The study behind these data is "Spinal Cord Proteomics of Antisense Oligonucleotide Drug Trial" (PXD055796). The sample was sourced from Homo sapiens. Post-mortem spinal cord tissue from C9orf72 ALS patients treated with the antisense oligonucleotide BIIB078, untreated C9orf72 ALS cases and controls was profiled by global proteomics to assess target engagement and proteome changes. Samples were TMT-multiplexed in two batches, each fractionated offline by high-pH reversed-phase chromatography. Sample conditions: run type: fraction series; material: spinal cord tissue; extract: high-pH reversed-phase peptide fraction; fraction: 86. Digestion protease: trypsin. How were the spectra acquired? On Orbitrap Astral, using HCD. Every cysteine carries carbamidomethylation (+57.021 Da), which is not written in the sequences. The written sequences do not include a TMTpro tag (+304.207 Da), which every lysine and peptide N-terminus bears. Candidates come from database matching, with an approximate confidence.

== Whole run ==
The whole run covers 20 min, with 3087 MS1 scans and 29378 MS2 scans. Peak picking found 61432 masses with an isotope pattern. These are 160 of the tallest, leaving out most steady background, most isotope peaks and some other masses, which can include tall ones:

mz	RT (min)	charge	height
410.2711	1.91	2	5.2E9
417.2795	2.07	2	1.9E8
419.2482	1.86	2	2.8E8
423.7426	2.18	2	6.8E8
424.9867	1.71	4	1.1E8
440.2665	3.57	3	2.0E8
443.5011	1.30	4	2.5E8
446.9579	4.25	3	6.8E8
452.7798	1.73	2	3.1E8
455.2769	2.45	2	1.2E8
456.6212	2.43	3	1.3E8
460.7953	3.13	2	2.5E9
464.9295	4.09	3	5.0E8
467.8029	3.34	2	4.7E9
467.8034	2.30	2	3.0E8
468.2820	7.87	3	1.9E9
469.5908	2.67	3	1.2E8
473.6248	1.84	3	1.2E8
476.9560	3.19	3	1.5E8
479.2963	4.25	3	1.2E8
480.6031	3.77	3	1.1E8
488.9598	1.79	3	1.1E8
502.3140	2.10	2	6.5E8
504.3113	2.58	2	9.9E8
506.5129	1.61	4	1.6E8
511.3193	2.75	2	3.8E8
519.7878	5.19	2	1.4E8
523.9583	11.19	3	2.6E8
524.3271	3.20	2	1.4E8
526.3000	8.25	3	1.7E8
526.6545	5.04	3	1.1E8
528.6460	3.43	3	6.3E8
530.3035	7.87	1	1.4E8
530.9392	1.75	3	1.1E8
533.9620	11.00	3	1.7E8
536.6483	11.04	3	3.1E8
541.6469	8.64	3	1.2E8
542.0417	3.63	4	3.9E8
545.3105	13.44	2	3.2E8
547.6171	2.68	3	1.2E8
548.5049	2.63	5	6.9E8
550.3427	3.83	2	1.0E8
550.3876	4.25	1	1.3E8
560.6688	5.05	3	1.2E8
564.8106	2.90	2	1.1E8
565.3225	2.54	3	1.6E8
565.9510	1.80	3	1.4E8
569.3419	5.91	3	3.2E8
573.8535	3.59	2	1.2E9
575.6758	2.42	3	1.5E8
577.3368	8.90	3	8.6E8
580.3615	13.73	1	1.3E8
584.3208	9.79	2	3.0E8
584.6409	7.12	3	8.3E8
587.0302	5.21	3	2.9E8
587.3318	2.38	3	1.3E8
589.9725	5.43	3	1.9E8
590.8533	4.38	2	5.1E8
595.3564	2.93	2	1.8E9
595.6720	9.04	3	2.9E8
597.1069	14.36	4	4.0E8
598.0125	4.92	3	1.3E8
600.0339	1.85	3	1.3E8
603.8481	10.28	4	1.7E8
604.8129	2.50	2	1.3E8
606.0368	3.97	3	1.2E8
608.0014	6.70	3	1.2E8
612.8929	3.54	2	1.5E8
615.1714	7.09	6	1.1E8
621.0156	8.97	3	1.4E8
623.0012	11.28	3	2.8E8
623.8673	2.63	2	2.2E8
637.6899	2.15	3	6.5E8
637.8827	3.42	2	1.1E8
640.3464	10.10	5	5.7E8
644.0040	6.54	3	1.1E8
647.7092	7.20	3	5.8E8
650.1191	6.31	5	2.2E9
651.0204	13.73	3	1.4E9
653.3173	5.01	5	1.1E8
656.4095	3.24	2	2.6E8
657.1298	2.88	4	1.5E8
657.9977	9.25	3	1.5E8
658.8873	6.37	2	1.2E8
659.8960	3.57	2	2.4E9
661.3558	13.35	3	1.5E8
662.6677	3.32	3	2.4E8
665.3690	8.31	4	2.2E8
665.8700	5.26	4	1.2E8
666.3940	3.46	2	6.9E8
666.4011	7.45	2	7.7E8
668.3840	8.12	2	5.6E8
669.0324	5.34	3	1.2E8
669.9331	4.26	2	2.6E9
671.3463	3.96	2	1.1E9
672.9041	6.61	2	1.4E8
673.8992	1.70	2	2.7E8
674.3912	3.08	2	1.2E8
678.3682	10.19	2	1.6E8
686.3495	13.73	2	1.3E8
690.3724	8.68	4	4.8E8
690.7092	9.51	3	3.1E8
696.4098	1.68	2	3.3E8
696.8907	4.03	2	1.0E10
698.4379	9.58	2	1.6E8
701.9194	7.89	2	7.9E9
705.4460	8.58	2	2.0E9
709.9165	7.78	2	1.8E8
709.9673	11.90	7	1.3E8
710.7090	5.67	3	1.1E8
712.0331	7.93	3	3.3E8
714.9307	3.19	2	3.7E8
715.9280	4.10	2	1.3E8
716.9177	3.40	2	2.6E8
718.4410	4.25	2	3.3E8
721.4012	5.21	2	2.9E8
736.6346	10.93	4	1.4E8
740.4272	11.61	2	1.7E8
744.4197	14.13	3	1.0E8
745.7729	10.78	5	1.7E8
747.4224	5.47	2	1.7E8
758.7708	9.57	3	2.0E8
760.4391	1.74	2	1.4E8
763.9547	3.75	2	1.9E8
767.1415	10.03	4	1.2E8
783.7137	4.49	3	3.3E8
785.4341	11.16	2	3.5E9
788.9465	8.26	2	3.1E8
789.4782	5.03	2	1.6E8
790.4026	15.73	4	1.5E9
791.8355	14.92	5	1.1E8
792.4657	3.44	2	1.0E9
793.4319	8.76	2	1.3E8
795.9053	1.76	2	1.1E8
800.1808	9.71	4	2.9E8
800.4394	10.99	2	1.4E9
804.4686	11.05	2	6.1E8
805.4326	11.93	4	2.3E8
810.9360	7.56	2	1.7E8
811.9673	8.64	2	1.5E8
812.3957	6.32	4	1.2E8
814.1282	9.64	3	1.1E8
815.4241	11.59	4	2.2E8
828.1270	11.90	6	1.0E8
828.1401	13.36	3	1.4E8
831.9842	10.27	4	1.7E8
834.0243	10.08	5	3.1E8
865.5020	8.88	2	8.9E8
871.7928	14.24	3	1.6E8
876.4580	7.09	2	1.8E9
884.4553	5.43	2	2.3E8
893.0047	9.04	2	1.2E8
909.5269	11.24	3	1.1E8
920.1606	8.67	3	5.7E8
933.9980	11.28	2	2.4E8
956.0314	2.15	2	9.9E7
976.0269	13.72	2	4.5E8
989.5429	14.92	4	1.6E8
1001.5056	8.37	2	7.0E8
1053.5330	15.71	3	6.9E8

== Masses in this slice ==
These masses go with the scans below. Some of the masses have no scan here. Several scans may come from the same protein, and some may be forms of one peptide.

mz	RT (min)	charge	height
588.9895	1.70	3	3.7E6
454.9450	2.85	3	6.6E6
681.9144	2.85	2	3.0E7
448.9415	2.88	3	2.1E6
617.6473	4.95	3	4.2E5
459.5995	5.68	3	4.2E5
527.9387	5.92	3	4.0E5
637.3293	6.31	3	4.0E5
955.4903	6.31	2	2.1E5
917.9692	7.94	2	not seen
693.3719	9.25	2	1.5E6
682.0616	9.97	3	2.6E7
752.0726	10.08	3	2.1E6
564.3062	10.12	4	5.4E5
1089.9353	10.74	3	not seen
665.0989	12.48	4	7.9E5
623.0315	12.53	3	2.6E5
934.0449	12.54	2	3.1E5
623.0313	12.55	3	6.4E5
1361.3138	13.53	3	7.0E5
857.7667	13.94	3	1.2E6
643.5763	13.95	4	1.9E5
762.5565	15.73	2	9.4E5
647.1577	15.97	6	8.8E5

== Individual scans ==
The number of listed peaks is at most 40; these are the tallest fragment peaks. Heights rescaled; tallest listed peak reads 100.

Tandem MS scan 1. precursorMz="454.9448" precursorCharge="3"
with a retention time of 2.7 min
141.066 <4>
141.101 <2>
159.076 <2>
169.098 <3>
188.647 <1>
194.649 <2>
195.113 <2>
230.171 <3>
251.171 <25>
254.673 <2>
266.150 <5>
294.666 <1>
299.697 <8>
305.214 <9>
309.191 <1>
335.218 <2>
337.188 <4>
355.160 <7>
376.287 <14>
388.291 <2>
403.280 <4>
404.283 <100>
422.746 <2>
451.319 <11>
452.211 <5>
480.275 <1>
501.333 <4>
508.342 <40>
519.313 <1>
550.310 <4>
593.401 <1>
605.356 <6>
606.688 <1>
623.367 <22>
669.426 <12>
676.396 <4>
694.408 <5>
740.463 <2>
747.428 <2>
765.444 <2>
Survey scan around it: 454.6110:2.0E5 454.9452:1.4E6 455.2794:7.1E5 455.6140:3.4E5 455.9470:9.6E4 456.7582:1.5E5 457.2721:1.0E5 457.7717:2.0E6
Proposed peptides:
1. VPPAADGK, probability 99%
Source protein: Cell cycle exit and neuronal differentiation protein 1 (CEND1, Q8N111)
Fragment ions: y(1) at 451.319, y(2) at 508.342, y(2)^2+ at 254.673, y(3) at 623.367, y(4) at 694.408, y(5) at 765.444, y(7)^2+ at 480.275, b(1) at 404.283, b(2) at 501.333, b(4) at 669.426, b(5) at 740.463, y(3)-H2O at 605.356, y(4)-H2O at 676.396, y(5)-H2O at 747.428, y(6)-H2O^2+ at 422.746, a(1) at 376.287, internal PA-CO at 141.101, internal PA at 169.098, internal PP at 195.113, internal PPA at 266.150, internal PPAA at 337.188, internal PAAD at 355.160, internal PPAAD at 452.211, tag ion at 305.214

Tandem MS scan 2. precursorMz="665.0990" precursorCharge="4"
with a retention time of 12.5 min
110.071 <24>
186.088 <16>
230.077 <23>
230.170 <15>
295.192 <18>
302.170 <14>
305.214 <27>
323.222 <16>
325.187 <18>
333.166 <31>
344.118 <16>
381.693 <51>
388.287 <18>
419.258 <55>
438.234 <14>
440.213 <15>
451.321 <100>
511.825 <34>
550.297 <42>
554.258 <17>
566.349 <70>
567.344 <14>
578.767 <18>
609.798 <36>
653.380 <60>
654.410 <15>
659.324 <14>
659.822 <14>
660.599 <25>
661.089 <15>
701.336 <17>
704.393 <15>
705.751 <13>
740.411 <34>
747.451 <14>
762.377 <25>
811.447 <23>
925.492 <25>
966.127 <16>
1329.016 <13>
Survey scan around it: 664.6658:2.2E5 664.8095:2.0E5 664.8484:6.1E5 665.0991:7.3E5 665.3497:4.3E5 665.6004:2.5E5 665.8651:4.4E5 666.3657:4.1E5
Proposed peptides:
1. NMDPLNDNVTSLLNASSDK selected as M+1, probability 99%
Source protein: Myosin-11 (MYH11, P35749)
Fragment ions: y(1) at 451.321, y(2) at 566.349, y(3) at 653.380, y(4) at 740.411, y(5) at 811.447, y(6) at 925.492, b(1) at 419.258, b(2) at 550.297, b(4) at 762.377, precursor-NH3^4+ at 660.599, internal NA at 186.088, internal ND at 230.077, internal TSL at 302.170, internal PLN at 325.187, internal NDN at 344.118, internal DPLN at 440.213, internal PLNDN at 554.258, tag ion at 305.214

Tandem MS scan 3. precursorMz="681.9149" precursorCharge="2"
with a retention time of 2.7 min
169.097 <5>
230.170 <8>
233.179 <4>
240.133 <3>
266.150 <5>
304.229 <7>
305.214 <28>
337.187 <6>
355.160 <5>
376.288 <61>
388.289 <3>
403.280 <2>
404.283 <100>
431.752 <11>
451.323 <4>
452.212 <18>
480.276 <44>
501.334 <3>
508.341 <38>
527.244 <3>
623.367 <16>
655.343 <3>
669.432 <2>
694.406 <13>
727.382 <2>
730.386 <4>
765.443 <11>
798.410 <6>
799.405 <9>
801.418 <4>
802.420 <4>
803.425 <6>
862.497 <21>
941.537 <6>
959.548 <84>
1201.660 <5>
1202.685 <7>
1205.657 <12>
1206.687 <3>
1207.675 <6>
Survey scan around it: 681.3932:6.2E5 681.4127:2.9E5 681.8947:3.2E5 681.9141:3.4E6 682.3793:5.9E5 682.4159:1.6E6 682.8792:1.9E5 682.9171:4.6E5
Same neutral mass as scan 1, at another charge and at about the same time. The peaks in common include scan 1's b(2), b(4), y(1), y(2), y(3), y(4), y(5) and y(7)^2+.
Proposed peptides:
1. VPPAADGK, probability 99%
Source protein: Cell cycle exit and neuronal differentiation protein 1 (CEND1, Q8N111)
Fragment ions: y(1) at 451.323, y(2) at 508.341, y(3) at 623.367, y(4) at 694.406, y(5) at 765.443, y(6) at 862.497, y(6)^2+ at 431.752, y(7) at 959.548, y(7)^2+ at 480.276, b(1) at 404.283, b(2) at 501.334, b(4) at 669.432, y(7)-H2O at 941.537, a(1) at 376.288, internal PA at 169.097, internal PAA at 240.133, internal PPA at 266.150, internal PPAA at 337.187, internal PAAD at 355.160, internal PPAAD at 452.212, tag ion at 305.214

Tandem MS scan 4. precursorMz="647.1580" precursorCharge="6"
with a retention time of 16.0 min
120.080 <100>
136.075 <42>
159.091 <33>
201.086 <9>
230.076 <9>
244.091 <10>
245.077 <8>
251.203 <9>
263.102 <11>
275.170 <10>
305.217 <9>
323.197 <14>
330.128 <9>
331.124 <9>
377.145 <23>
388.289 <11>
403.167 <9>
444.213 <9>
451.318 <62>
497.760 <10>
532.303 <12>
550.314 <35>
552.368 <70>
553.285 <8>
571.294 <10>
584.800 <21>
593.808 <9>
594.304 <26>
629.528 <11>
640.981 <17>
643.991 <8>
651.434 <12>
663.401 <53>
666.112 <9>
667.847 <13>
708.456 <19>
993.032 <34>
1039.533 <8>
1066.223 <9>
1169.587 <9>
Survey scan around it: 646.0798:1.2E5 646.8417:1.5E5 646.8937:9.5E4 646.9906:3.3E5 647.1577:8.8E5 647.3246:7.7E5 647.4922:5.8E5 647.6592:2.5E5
Proposed peptides:
1. SGTIFDNFLITNDEAYAEEFGNETWGVTK selected as M+1, probability 90%
Source protein: Calreticulin (CALR, P27797)
Fragment ions: y(1) at 451.318, y(2) at 552.368, y(3) at 651.434, y(4) at 708.456, b(3) at 550.314, b(4) at 663.401, b(7) at 1039.533, b(3)-H2O at 532.303, b(8)-NH3 at 1169.587, precursor-H2O^6+ at 643.991, internal EA at 201.086, internal DN at 230.076, internal NE at 244.091, internal DE at 245.077, internal FD at 263.102, internal AEE at 330.128, internal TND at 331.124, internal FDN at 377.145, imm F at 120.080, imm Y at 136.075, imm W at 159.091

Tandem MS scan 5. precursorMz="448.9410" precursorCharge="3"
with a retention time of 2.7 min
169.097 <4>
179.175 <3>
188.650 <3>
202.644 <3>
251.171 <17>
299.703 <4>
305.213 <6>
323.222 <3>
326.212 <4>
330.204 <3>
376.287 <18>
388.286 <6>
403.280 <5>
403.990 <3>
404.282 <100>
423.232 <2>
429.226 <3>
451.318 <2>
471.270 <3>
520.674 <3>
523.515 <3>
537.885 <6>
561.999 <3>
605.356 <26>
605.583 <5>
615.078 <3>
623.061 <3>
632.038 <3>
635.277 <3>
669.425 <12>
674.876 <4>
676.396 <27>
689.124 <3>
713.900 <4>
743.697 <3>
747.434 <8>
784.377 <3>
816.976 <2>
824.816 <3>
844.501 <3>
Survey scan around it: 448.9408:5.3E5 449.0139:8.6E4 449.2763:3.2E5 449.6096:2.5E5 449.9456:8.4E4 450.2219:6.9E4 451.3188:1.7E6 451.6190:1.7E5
Relative to scan 1, the neutral mass is about 18.01 Da lighter. Recurring here: scan 1's b(1), b(4) and y(1). Moved by the same mass, divided by the ion's charge: that scan's y(3) to 605.356, y(4) to 676.396, y(5) to 747.434, y(7)^2+ to 471.270.
Proposed peptides:
1. VPPAAD(-h2o)GK, probability 90%
Source protein: Cell cycle exit and neuronal differentiation protein 1 (CEND1, Q8N111)
Fragment ions: y(1) at 451.318, y(3) at 605.356, y(4) at 676.396, y(5) at 747.434, y(6) at 844.501, y(7)^2+ at 471.270, b(1) at 404.282, b(4) at 669.425, a(1) at 376.287, internal PA at 169.097, tag ion at 305.213

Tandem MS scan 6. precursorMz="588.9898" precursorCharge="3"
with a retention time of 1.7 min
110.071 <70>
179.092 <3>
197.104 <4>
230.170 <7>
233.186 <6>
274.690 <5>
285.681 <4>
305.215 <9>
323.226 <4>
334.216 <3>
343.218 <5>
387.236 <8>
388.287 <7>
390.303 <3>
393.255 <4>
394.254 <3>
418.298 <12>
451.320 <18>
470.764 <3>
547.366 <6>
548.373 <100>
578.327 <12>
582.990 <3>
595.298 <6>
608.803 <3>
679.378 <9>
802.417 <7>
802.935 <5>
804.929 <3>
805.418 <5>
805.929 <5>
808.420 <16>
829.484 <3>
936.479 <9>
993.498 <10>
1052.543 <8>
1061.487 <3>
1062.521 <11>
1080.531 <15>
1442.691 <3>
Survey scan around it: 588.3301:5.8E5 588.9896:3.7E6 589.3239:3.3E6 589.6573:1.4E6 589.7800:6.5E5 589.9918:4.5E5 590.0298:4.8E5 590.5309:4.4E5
Proposed peptides:
1. LCTEQGSHPK, probability 99%
Source protein: Myosin-11 (MYH11, P35749)
Fragment ions: y(1) at 451.320, y(2) at 548.373, y(2)^2+ at 274.690, y(3)^2+ at 343.218, y(5) at 829.484, b(1) at 418.298, b(2) at 578.327, b(3) at 679.378, b(4) at 808.420, b(5) at 936.479, b(6) at 993.498, b(7) at 1080.531, y(6)-NH3^2+ at 470.764, b(7)-H2O at 1062.521, a(1) at 390.303, a(7) at 1052.543, precursor-H2O^3+ at 582.990, imm H at 110.071, tag ion at 305.215

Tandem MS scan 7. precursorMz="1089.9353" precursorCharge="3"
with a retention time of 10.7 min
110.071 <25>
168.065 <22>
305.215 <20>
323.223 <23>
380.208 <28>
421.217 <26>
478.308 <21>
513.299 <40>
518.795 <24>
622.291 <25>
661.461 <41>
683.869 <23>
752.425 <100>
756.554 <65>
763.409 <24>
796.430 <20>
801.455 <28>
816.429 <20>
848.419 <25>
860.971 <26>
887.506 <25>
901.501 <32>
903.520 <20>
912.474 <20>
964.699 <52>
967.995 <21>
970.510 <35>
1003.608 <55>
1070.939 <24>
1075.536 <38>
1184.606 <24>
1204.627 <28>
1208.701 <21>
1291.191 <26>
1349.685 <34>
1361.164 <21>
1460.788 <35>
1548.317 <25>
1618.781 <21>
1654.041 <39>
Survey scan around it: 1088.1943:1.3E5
Proposed peptides:
1. ELPGQTLHWGPEATEAAGRGLQPLK selected as M+3, probability 30%
2. ELPGQTLHWGPEATEAAGRGLQ(deam)PLK selected as M+2, probability 15%
Source protein: Protein scribble homolog (SCRIB, Q14160), if the peptide is right
Fragment ions (top candidate): y(3) at 661.461, b(9)^2+ at 683.869, b(18)^2+ at 1075.536, b(12)-H2O^2+ at 816.429, imm H at 110.071, tag ion at 305.215

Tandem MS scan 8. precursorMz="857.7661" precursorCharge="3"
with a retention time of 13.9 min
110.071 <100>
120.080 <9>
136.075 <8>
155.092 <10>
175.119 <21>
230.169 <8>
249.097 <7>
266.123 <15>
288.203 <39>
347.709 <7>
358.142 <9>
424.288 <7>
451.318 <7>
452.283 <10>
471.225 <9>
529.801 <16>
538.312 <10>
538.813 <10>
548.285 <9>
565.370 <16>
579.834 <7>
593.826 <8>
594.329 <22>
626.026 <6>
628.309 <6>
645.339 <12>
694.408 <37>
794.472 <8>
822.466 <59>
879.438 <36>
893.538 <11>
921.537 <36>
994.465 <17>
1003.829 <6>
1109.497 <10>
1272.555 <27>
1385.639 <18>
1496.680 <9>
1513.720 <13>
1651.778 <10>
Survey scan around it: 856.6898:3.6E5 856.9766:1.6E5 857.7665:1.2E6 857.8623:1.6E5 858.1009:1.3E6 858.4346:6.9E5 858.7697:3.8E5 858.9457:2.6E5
Proposed peptides:
1. FLEQVHQLYDDSFPMEIR, probability 99%
Source protein: Signal transducer and activator of transcription 1-alpha/beta (STAT1, P42224)
Fragment ions: y(1) at 175.119, y(2) at 288.203, y(4) at 548.285, y(5) at 645.339, y(7) at 879.438, y(8) at 994.465, y(9) at 1109.497, y(10) at 1272.555, y(11) at 1385.639, b(1) at 452.283, b(2) at 565.370, b(3) at 694.408, b(4) at 822.466, b(5) at 921.537, b(6)^2+ at 529.801, b(7)^2+ at 593.826, y(5)-NH3 at 628.309, y(12)-NH3 at 1496.680, a(1) at 424.288, a(4) at 794.472, a(5) at 893.538, internal HQ at 266.123, internal PME at 358.142, internal PMEI at 471.225, imm H at 110.071, imm F at 120.080, imm Y at 136.075

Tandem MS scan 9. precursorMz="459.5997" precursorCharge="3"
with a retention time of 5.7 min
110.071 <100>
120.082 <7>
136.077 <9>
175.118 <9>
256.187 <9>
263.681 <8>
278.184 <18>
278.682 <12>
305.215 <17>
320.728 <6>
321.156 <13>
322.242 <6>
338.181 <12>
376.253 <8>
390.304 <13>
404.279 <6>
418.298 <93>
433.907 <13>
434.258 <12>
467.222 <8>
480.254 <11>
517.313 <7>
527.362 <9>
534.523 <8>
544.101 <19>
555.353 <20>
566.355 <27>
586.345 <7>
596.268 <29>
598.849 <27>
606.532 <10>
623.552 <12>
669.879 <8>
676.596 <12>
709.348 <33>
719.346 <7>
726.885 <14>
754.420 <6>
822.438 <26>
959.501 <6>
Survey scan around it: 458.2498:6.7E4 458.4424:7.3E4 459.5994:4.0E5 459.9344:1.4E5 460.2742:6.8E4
Proposed peptides:
1. LHLLEEYR, probability 99%
Source protein: Disks large homolog 1 (DLG1, Q12959)
Fragment ions: y(1) at 175.118, y(2) at 338.181, y(3) at 467.222, y(4) at 596.268, y(5) at 709.348, y(6) at 822.438, y(7) at 959.501, y(7)^2+ at 480.254, b(1) at 418.298, b(2) at 555.353, b(2)^2+ at 278.184, y(2)-NH3 at 321.156, a(1) at 390.304, a(2) at 527.362, imm H at 110.071, imm Y at 136.077, tag ion at 305.215

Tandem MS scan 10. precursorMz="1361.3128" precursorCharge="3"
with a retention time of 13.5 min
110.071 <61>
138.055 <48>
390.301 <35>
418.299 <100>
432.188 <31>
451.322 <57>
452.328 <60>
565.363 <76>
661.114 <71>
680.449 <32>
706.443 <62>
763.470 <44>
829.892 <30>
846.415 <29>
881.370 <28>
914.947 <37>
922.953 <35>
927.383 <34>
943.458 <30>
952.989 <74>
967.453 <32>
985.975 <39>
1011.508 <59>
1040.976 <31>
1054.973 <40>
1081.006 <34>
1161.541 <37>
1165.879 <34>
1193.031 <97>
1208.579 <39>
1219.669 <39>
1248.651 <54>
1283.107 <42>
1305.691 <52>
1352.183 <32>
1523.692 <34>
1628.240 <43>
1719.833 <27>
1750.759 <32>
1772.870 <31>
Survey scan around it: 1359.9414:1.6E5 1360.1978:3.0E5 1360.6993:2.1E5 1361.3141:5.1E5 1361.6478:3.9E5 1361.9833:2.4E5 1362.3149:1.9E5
Proposed peptides:
1. LFPNSLDQTDM(ox)HGDSEYNIMFGPDICGPGTK selected as M+1, probability 80%
Source protein: Calreticulin (CALR, P27797), if the peptide is right
Fragment ions: y(1) at 451.322, y(4) at 706.443, y(5) at 763.470, y(9) at 1248.651, y(10) at 1305.691, b(1) at 418.299, b(2) at 565.363, b(8) at 1219.669, b(12) at 1719.833, b(18)^2+ at 1193.031, a(1) at 390.301, imm H at 110.071

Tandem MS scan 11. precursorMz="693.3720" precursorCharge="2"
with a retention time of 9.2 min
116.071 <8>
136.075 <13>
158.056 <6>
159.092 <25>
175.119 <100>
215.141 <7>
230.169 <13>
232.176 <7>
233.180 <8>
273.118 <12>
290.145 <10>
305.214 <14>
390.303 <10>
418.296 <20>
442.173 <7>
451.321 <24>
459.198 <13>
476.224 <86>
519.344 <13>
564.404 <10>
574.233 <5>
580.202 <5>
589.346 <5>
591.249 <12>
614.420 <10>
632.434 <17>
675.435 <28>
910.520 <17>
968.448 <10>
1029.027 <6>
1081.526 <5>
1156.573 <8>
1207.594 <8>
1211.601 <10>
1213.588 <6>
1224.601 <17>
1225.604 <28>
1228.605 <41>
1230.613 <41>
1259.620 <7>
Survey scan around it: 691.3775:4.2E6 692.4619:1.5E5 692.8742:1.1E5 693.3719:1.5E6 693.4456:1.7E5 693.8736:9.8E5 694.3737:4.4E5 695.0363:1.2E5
Proposed peptides:
1. LTIYDWDR, probability 99%
Source protein: Myoferlin (MYOF, Q9NZM1)
Fragment ions: y(1) at 175.119, y(2) at 290.145, y(3) at 476.224, y(4) at 591.249, y(7) at 968.448, b(1) at 418.296, b(2) at 519.344, b(3) at 632.434, b(5) at 910.520, y(2)-NH3 at 273.118, y(3)-NH3 at 459.198, y(4)-NH3 at 574.233, b(3)-H2O at 614.420, a(1) at 390.303, internal TI at 215.141, internal YDWD at 580.202, imm Y at 136.075, imm W at 159.092, tag ion at 305.214

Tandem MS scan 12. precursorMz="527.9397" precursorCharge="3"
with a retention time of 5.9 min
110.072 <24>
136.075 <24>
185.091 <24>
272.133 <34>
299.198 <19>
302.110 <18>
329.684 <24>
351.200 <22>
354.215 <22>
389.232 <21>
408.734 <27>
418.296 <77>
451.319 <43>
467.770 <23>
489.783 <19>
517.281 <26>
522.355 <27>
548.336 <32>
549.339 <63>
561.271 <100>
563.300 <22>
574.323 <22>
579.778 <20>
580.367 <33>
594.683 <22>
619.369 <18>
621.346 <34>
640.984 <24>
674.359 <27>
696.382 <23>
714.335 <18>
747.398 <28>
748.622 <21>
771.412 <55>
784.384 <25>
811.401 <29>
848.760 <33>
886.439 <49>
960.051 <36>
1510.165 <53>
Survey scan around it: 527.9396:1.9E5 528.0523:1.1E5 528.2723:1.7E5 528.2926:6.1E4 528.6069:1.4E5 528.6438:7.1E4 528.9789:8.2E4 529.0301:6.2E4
Proposed peptides:
1. LMM(ox)DPLSGQNR, probability 99%
Source protein: Heterogeneous nuclear ribonucleoprotein R (HNRNPR, O43390)
Fragment ions: y(5) at 561.271, y(6) at 674.359, y(7) at 771.412, y(8) at 886.439, b(1) at 418.296, b(2) at 549.339, b(4) at 811.401, y(2)-NH3 at 272.133

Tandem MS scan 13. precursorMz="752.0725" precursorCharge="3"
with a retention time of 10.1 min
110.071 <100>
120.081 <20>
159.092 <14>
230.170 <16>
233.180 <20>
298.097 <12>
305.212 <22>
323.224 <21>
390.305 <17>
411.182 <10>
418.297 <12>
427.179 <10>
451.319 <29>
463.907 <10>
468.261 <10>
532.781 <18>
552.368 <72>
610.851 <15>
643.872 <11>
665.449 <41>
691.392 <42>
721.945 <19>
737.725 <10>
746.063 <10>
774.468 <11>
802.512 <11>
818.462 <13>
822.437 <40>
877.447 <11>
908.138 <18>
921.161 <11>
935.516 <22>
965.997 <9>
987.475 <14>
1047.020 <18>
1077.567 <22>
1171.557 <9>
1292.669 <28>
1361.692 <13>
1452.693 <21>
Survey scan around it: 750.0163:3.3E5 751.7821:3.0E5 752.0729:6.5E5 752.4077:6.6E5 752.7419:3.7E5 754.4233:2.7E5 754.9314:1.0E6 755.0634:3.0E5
Proposed peptides:
1. IGTDMLELDCHITK, probability 99%
Source protein: Lysophospholipase D GDPD1 (GDPD1, Q8N9F7)
Fragment ions: y(1) at 451.319, y(2) at 552.368, y(3) at 665.449, y(4) at 802.512, y(6) at 1077.567, b(1) at 418.297, b(4) at 691.392, b(5) at 822.437, b(6) at 935.516, b(9) at 1292.669, b(10) at 1452.693, a(1) at 390.305, precursor-H2O^3+ at 746.063, internal CH at 298.097, internal CHI at 411.182, imm H at 110.071, tag ion at 305.212

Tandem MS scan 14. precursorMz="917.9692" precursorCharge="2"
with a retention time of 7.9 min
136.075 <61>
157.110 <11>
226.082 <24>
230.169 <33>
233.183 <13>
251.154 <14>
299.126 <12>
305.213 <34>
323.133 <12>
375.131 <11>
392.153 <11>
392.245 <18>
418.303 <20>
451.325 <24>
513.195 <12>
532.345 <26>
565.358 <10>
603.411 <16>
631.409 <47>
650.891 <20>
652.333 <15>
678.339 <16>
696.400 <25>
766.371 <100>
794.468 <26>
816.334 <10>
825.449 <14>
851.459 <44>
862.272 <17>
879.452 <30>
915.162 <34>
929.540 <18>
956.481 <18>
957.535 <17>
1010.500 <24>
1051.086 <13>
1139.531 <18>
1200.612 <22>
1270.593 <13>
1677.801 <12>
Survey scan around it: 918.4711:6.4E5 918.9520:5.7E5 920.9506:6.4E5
Proposed peptides:
1. SMENIMEMNK, probability 99%
Source protein: Disks large homolog 1 (DLG1, Q12959)
Fragment ions: y(1) at 451.325, y(2) at 565.358, y(3) at 696.400, y(4) at 825.449, y(5) at 956.481, b(1) at 392.245, b(3) at 652.333, b(4) at 766.371, b(5) at 879.452, b(6) at 1010.500, b(7) at 1139.531, b(8) at 1270.593, a(5) at 851.459, internal MEN at 375.131, tag ion at 305.213

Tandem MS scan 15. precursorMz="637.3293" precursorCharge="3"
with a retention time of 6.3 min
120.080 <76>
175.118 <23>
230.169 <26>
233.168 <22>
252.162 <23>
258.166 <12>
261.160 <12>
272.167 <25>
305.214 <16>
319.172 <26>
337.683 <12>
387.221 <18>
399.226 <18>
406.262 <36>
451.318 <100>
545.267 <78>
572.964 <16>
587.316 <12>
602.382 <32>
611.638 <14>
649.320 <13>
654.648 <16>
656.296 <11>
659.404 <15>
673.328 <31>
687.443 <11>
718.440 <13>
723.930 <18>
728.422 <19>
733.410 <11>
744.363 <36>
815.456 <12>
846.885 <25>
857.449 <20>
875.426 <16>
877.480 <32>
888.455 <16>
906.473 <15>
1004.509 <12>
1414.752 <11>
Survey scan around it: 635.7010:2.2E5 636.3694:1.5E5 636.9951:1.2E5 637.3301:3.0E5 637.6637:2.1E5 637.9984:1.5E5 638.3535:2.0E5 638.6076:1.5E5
Proposed peptides:
1. TPVGSCFLAQPESGR, probability 99%
Source protein: Integrin alpha-IIb (ITGA2B, P08514)
Fragment ions: y(1) at 175.118, y(3) at 319.172, y(5) at 545.267, y(6) at 673.328, y(7) at 744.363, y(8) at 857.449, y(9) at 1004.509, b(1) at 406.262, b(3) at 602.382, b(4) at 659.404, b(6) at 906.473, y(6)-NH3 at 656.296, b(5)-H2O at 728.422, b(6)-H2O at 888.455, internal FL at 261.160, imm F at 120.080, tag ion at 305.214

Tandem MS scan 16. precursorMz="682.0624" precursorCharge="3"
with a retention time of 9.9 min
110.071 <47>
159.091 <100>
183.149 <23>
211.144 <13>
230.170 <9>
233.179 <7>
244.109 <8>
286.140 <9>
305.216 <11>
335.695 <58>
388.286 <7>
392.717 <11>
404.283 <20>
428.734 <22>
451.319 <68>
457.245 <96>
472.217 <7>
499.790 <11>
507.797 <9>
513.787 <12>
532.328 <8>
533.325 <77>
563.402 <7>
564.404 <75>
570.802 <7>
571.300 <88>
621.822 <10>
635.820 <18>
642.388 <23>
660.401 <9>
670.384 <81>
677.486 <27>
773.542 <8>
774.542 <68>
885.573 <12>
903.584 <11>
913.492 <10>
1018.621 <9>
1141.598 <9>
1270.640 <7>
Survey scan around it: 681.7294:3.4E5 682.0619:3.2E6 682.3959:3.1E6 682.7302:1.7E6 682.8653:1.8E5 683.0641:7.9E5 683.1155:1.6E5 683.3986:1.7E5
Proposed peptides:
1. VEHWGLDEPLLK, probability 99%
Source protein: HLA class II histocompatibility antigen, DR alpha chain (HLA-DRA, P01903) (or a close relative)
Fragment ions: y(1) at 451.319, y(2) at 564.404, y(3) at 677.486, y(4) at 774.542, y(5) at 903.584, y(6) at 1018.621, b(1) at 404.283, b(2) at 533.325, b(3) at 670.384, b(3)^2+ at 335.695, b(4)^2+ at 428.734, b(5) at 913.492, b(5)^2+ at 457.245, b(6)^2+ at 513.787, b(7) at 1141.598, b(7)^2+ at 571.300, b(8) at 1270.640, b(8)^2+ at 635.820, y(5)-H2O at 885.573, a(3) at 642.388, internal PL-CO at 183.149, internal PL at 211.144, internal WG at 244.109, internal GLD at 286.140, internal WGLD at 472.217, imm H at 110.071, imm W at 159.091, tag ion at 305.216

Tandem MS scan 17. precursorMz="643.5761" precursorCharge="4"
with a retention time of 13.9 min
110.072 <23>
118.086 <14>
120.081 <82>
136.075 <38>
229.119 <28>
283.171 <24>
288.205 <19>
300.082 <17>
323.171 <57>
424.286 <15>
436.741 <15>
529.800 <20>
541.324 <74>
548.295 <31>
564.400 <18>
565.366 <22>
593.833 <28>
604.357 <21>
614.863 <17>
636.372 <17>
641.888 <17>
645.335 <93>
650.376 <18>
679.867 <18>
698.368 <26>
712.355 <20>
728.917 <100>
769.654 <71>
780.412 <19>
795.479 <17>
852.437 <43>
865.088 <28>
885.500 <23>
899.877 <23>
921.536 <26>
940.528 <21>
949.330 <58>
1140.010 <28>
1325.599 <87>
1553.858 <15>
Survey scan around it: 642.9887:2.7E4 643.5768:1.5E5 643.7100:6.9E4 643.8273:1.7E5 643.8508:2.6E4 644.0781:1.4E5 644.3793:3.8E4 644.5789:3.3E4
The same neutral mass as scan 8, in a different charge state and at about the same time. Recurring here: that scan's b(2), b(5), b(6)^2+, b(7)^2+, y(2), y(4) and y(5).
Proposed peptides:
1. FLEQVHQLYDDSFPMEIR, probability 90%
Source protein: Signal transducer and activator of transcription 1-alpha/beta (STAT1, P42224)
Fragment ions: y(2) at 288.205, y(4) at 548.295, y(5) at 645.335, y(5)^2+ at 323.171, b(2) at 565.366, b(5) at 921.536, b(6)^2+ at 529.800, b(7)^2+ at 593.833, b(8)^2+ at 650.376, b(10)-H2O^2+ at 780.412, a(1) at 424.286, imm H at 110.072, imm F at 120.081, imm Y at 136.075

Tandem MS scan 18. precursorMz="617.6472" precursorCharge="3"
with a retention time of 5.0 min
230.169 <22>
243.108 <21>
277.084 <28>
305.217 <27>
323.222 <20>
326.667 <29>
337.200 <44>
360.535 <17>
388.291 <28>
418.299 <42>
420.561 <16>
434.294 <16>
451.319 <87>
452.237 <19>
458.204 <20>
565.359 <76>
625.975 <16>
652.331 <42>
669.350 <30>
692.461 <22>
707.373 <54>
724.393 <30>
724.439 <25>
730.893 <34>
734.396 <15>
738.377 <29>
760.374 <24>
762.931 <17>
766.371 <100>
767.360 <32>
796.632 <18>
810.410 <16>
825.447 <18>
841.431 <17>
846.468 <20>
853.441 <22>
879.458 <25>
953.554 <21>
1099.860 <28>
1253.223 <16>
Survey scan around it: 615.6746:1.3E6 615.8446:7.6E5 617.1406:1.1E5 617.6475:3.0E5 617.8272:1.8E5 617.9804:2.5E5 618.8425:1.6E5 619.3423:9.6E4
Against scan 14, this peptide measures about 16.00 Da heavier. Recurring here: that scan's b(3), b(4), b(5), y(1), y(2) and y(4).
Proposed peptides:
1. SMENIM(ox)EMNK, probability 85%
2. SMENIMEM(ox)NK, probability 15%
Source protein: Disks large homolog 1 (DLG1, Q12959)
Fragment ions (top candidate): y(1) at 451.319, y(2) at 565.359, y(4) at 825.447, b(3) at 652.331, b(4) at 766.371, b(5) at 879.458, y(1)-NH3 at 434.294, a(4) at 738.377, tag ion at 305.217

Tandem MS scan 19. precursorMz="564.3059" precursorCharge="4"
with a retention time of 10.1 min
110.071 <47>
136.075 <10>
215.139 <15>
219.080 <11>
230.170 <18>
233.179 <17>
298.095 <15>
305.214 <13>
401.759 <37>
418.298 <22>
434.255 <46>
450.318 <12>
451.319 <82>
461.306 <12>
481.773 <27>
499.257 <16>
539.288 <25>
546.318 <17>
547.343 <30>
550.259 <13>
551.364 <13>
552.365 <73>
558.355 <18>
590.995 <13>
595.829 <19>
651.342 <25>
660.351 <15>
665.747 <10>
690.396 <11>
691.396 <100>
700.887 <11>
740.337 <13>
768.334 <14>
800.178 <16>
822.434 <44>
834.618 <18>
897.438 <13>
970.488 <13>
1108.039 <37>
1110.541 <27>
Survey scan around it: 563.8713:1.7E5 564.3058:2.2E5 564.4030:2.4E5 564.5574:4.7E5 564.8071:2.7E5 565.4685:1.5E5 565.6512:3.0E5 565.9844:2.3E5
The same neutral mass as scan 13, at another charge and at about the same time. Shared peaks include that scan's b(1), b(4), b(5), y(1) and y(2).
Proposed peptides:
1. IGTDMLELDCHITK, probability 99%
Source protein: Lysophospholipase D GDPD1 (GDPD1, Q8N9F7)
Fragment ions: y(1) at 451.319, y(2) at 552.365, y(4)^2+ at 401.759, y(5)^2+ at 481.773, y(6)^2+ at 539.288, y(7)^2+ at 595.829, y(8)^2+ at 660.351, b(1) at 418.298, b(4) at 691.396, b(5) at 822.434, y(8)-H2O^2+ at 651.342, b(3)-H2O at 558.355, internal IT at 215.139, internal CH at 298.095, imm H at 110.071, tag ion at 305.214

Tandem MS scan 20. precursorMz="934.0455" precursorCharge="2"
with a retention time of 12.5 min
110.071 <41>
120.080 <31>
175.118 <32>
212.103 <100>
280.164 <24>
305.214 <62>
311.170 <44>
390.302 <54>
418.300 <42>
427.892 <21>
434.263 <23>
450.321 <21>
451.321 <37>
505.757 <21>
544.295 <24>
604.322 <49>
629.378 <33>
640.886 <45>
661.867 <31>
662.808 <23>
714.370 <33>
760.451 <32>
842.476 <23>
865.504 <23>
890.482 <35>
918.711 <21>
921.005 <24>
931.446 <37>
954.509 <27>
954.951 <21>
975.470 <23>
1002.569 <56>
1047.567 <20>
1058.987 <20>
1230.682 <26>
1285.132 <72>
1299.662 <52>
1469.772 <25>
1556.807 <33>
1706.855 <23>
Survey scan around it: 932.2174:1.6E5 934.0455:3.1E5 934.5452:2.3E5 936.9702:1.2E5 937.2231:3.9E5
Proposed peptides:
1. LINDELVEWK, probability 98%
Source protein: Signal transducer and activator of transcription 1-alpha/beta (STAT1, P42224)
Fragment ions: y(1) at 451.321, y(4) at 865.504, b(1) at 418.300, b(4) at 760.451, b(6) at 1002.569, b(8) at 1230.682, a(1) at 390.302, tag ion at 305.214

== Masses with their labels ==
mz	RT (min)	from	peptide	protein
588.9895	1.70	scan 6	LCTEQGSHPK	MYH11
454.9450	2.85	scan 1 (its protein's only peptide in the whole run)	VPPAADGK	CEND1 (rests on one peptide)
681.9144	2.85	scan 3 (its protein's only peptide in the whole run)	VPPAADGK	CEND1 (rests on one peptide)
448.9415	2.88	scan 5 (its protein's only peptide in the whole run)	VPPAAD(-h2o)GK	CEND1 (rests on one peptide)
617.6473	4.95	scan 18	SMENIM(ox)EMNK (site uncertain)	DLG1
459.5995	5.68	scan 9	LHLLEEYR	DLG1
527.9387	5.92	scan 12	LMM(ox)DPLSGQNR	HNRNPR
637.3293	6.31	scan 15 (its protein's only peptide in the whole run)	TPVGSCFLAQPESGR	ITGA2B (rests on one peptide)
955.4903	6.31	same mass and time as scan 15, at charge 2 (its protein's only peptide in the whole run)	TPVGSCFLAQPESGR	ITGA2B (rests on one peptide)
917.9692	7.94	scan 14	SMENIMEMNK	DLG1
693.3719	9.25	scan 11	LTIYDWDR	MYOF
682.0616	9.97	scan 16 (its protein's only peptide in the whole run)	VEHWGLDEPLLK	HLA-DRA (or a close relative) (rests on one peptide)
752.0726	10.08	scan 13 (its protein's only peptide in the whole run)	IGTDMLELDCHITK	GDPD1 (rests on one peptide)
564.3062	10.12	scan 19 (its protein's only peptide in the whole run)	IGTDMLELDCHITK	GDPD1 (rests on one peptide)
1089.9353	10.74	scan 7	ELPGQTLHWGPEATEAAGRGLQPLK selected as M+3 (only a guess)	SCRIB, if the peptide is right
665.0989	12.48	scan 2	NMDPLNDNVTSLLNASSDK selected as M+1	MYH11
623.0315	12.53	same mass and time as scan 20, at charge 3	LINDELVEWK	STAT1
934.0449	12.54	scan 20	LINDELVEWK	STAT1
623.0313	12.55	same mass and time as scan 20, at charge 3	LINDELVEWK	STAT1
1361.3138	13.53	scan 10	LFPNSLDQTDM(ox)HGDSEYNIMFGPDICGPGTK selected as M+1 (uncertain)	CALR, if the peptide is right
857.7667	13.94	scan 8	FLEQVHQLYDDSFPMEIR	STAT1
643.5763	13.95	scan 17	FLEQVHQLYDDSFPMEIR	STAT1
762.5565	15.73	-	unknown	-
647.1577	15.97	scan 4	SGTIFDNFLITNDEAYAEEFGNETWGVTK selected as M+1	CALR

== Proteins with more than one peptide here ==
- Scans 2 and 6: 2 peptides of Myosin-11 (MYH11, P35749). These scans cover residues 553-562 and 595-613 of its 1972 residues.
- Scans 8, 17 and 20: 2 peptides of Signal transducer and activator of transcription 1-alpha/beta (STAT1, P42224). These scans cover residues 14-31 and 231-240 of its 750 residues.
- Scans 9, 14 and 18: 2 peptides of Disks large homolog 1 (DLG1, Q12959). These scans cover residues 12-19 and 834-843 of its 904 residues.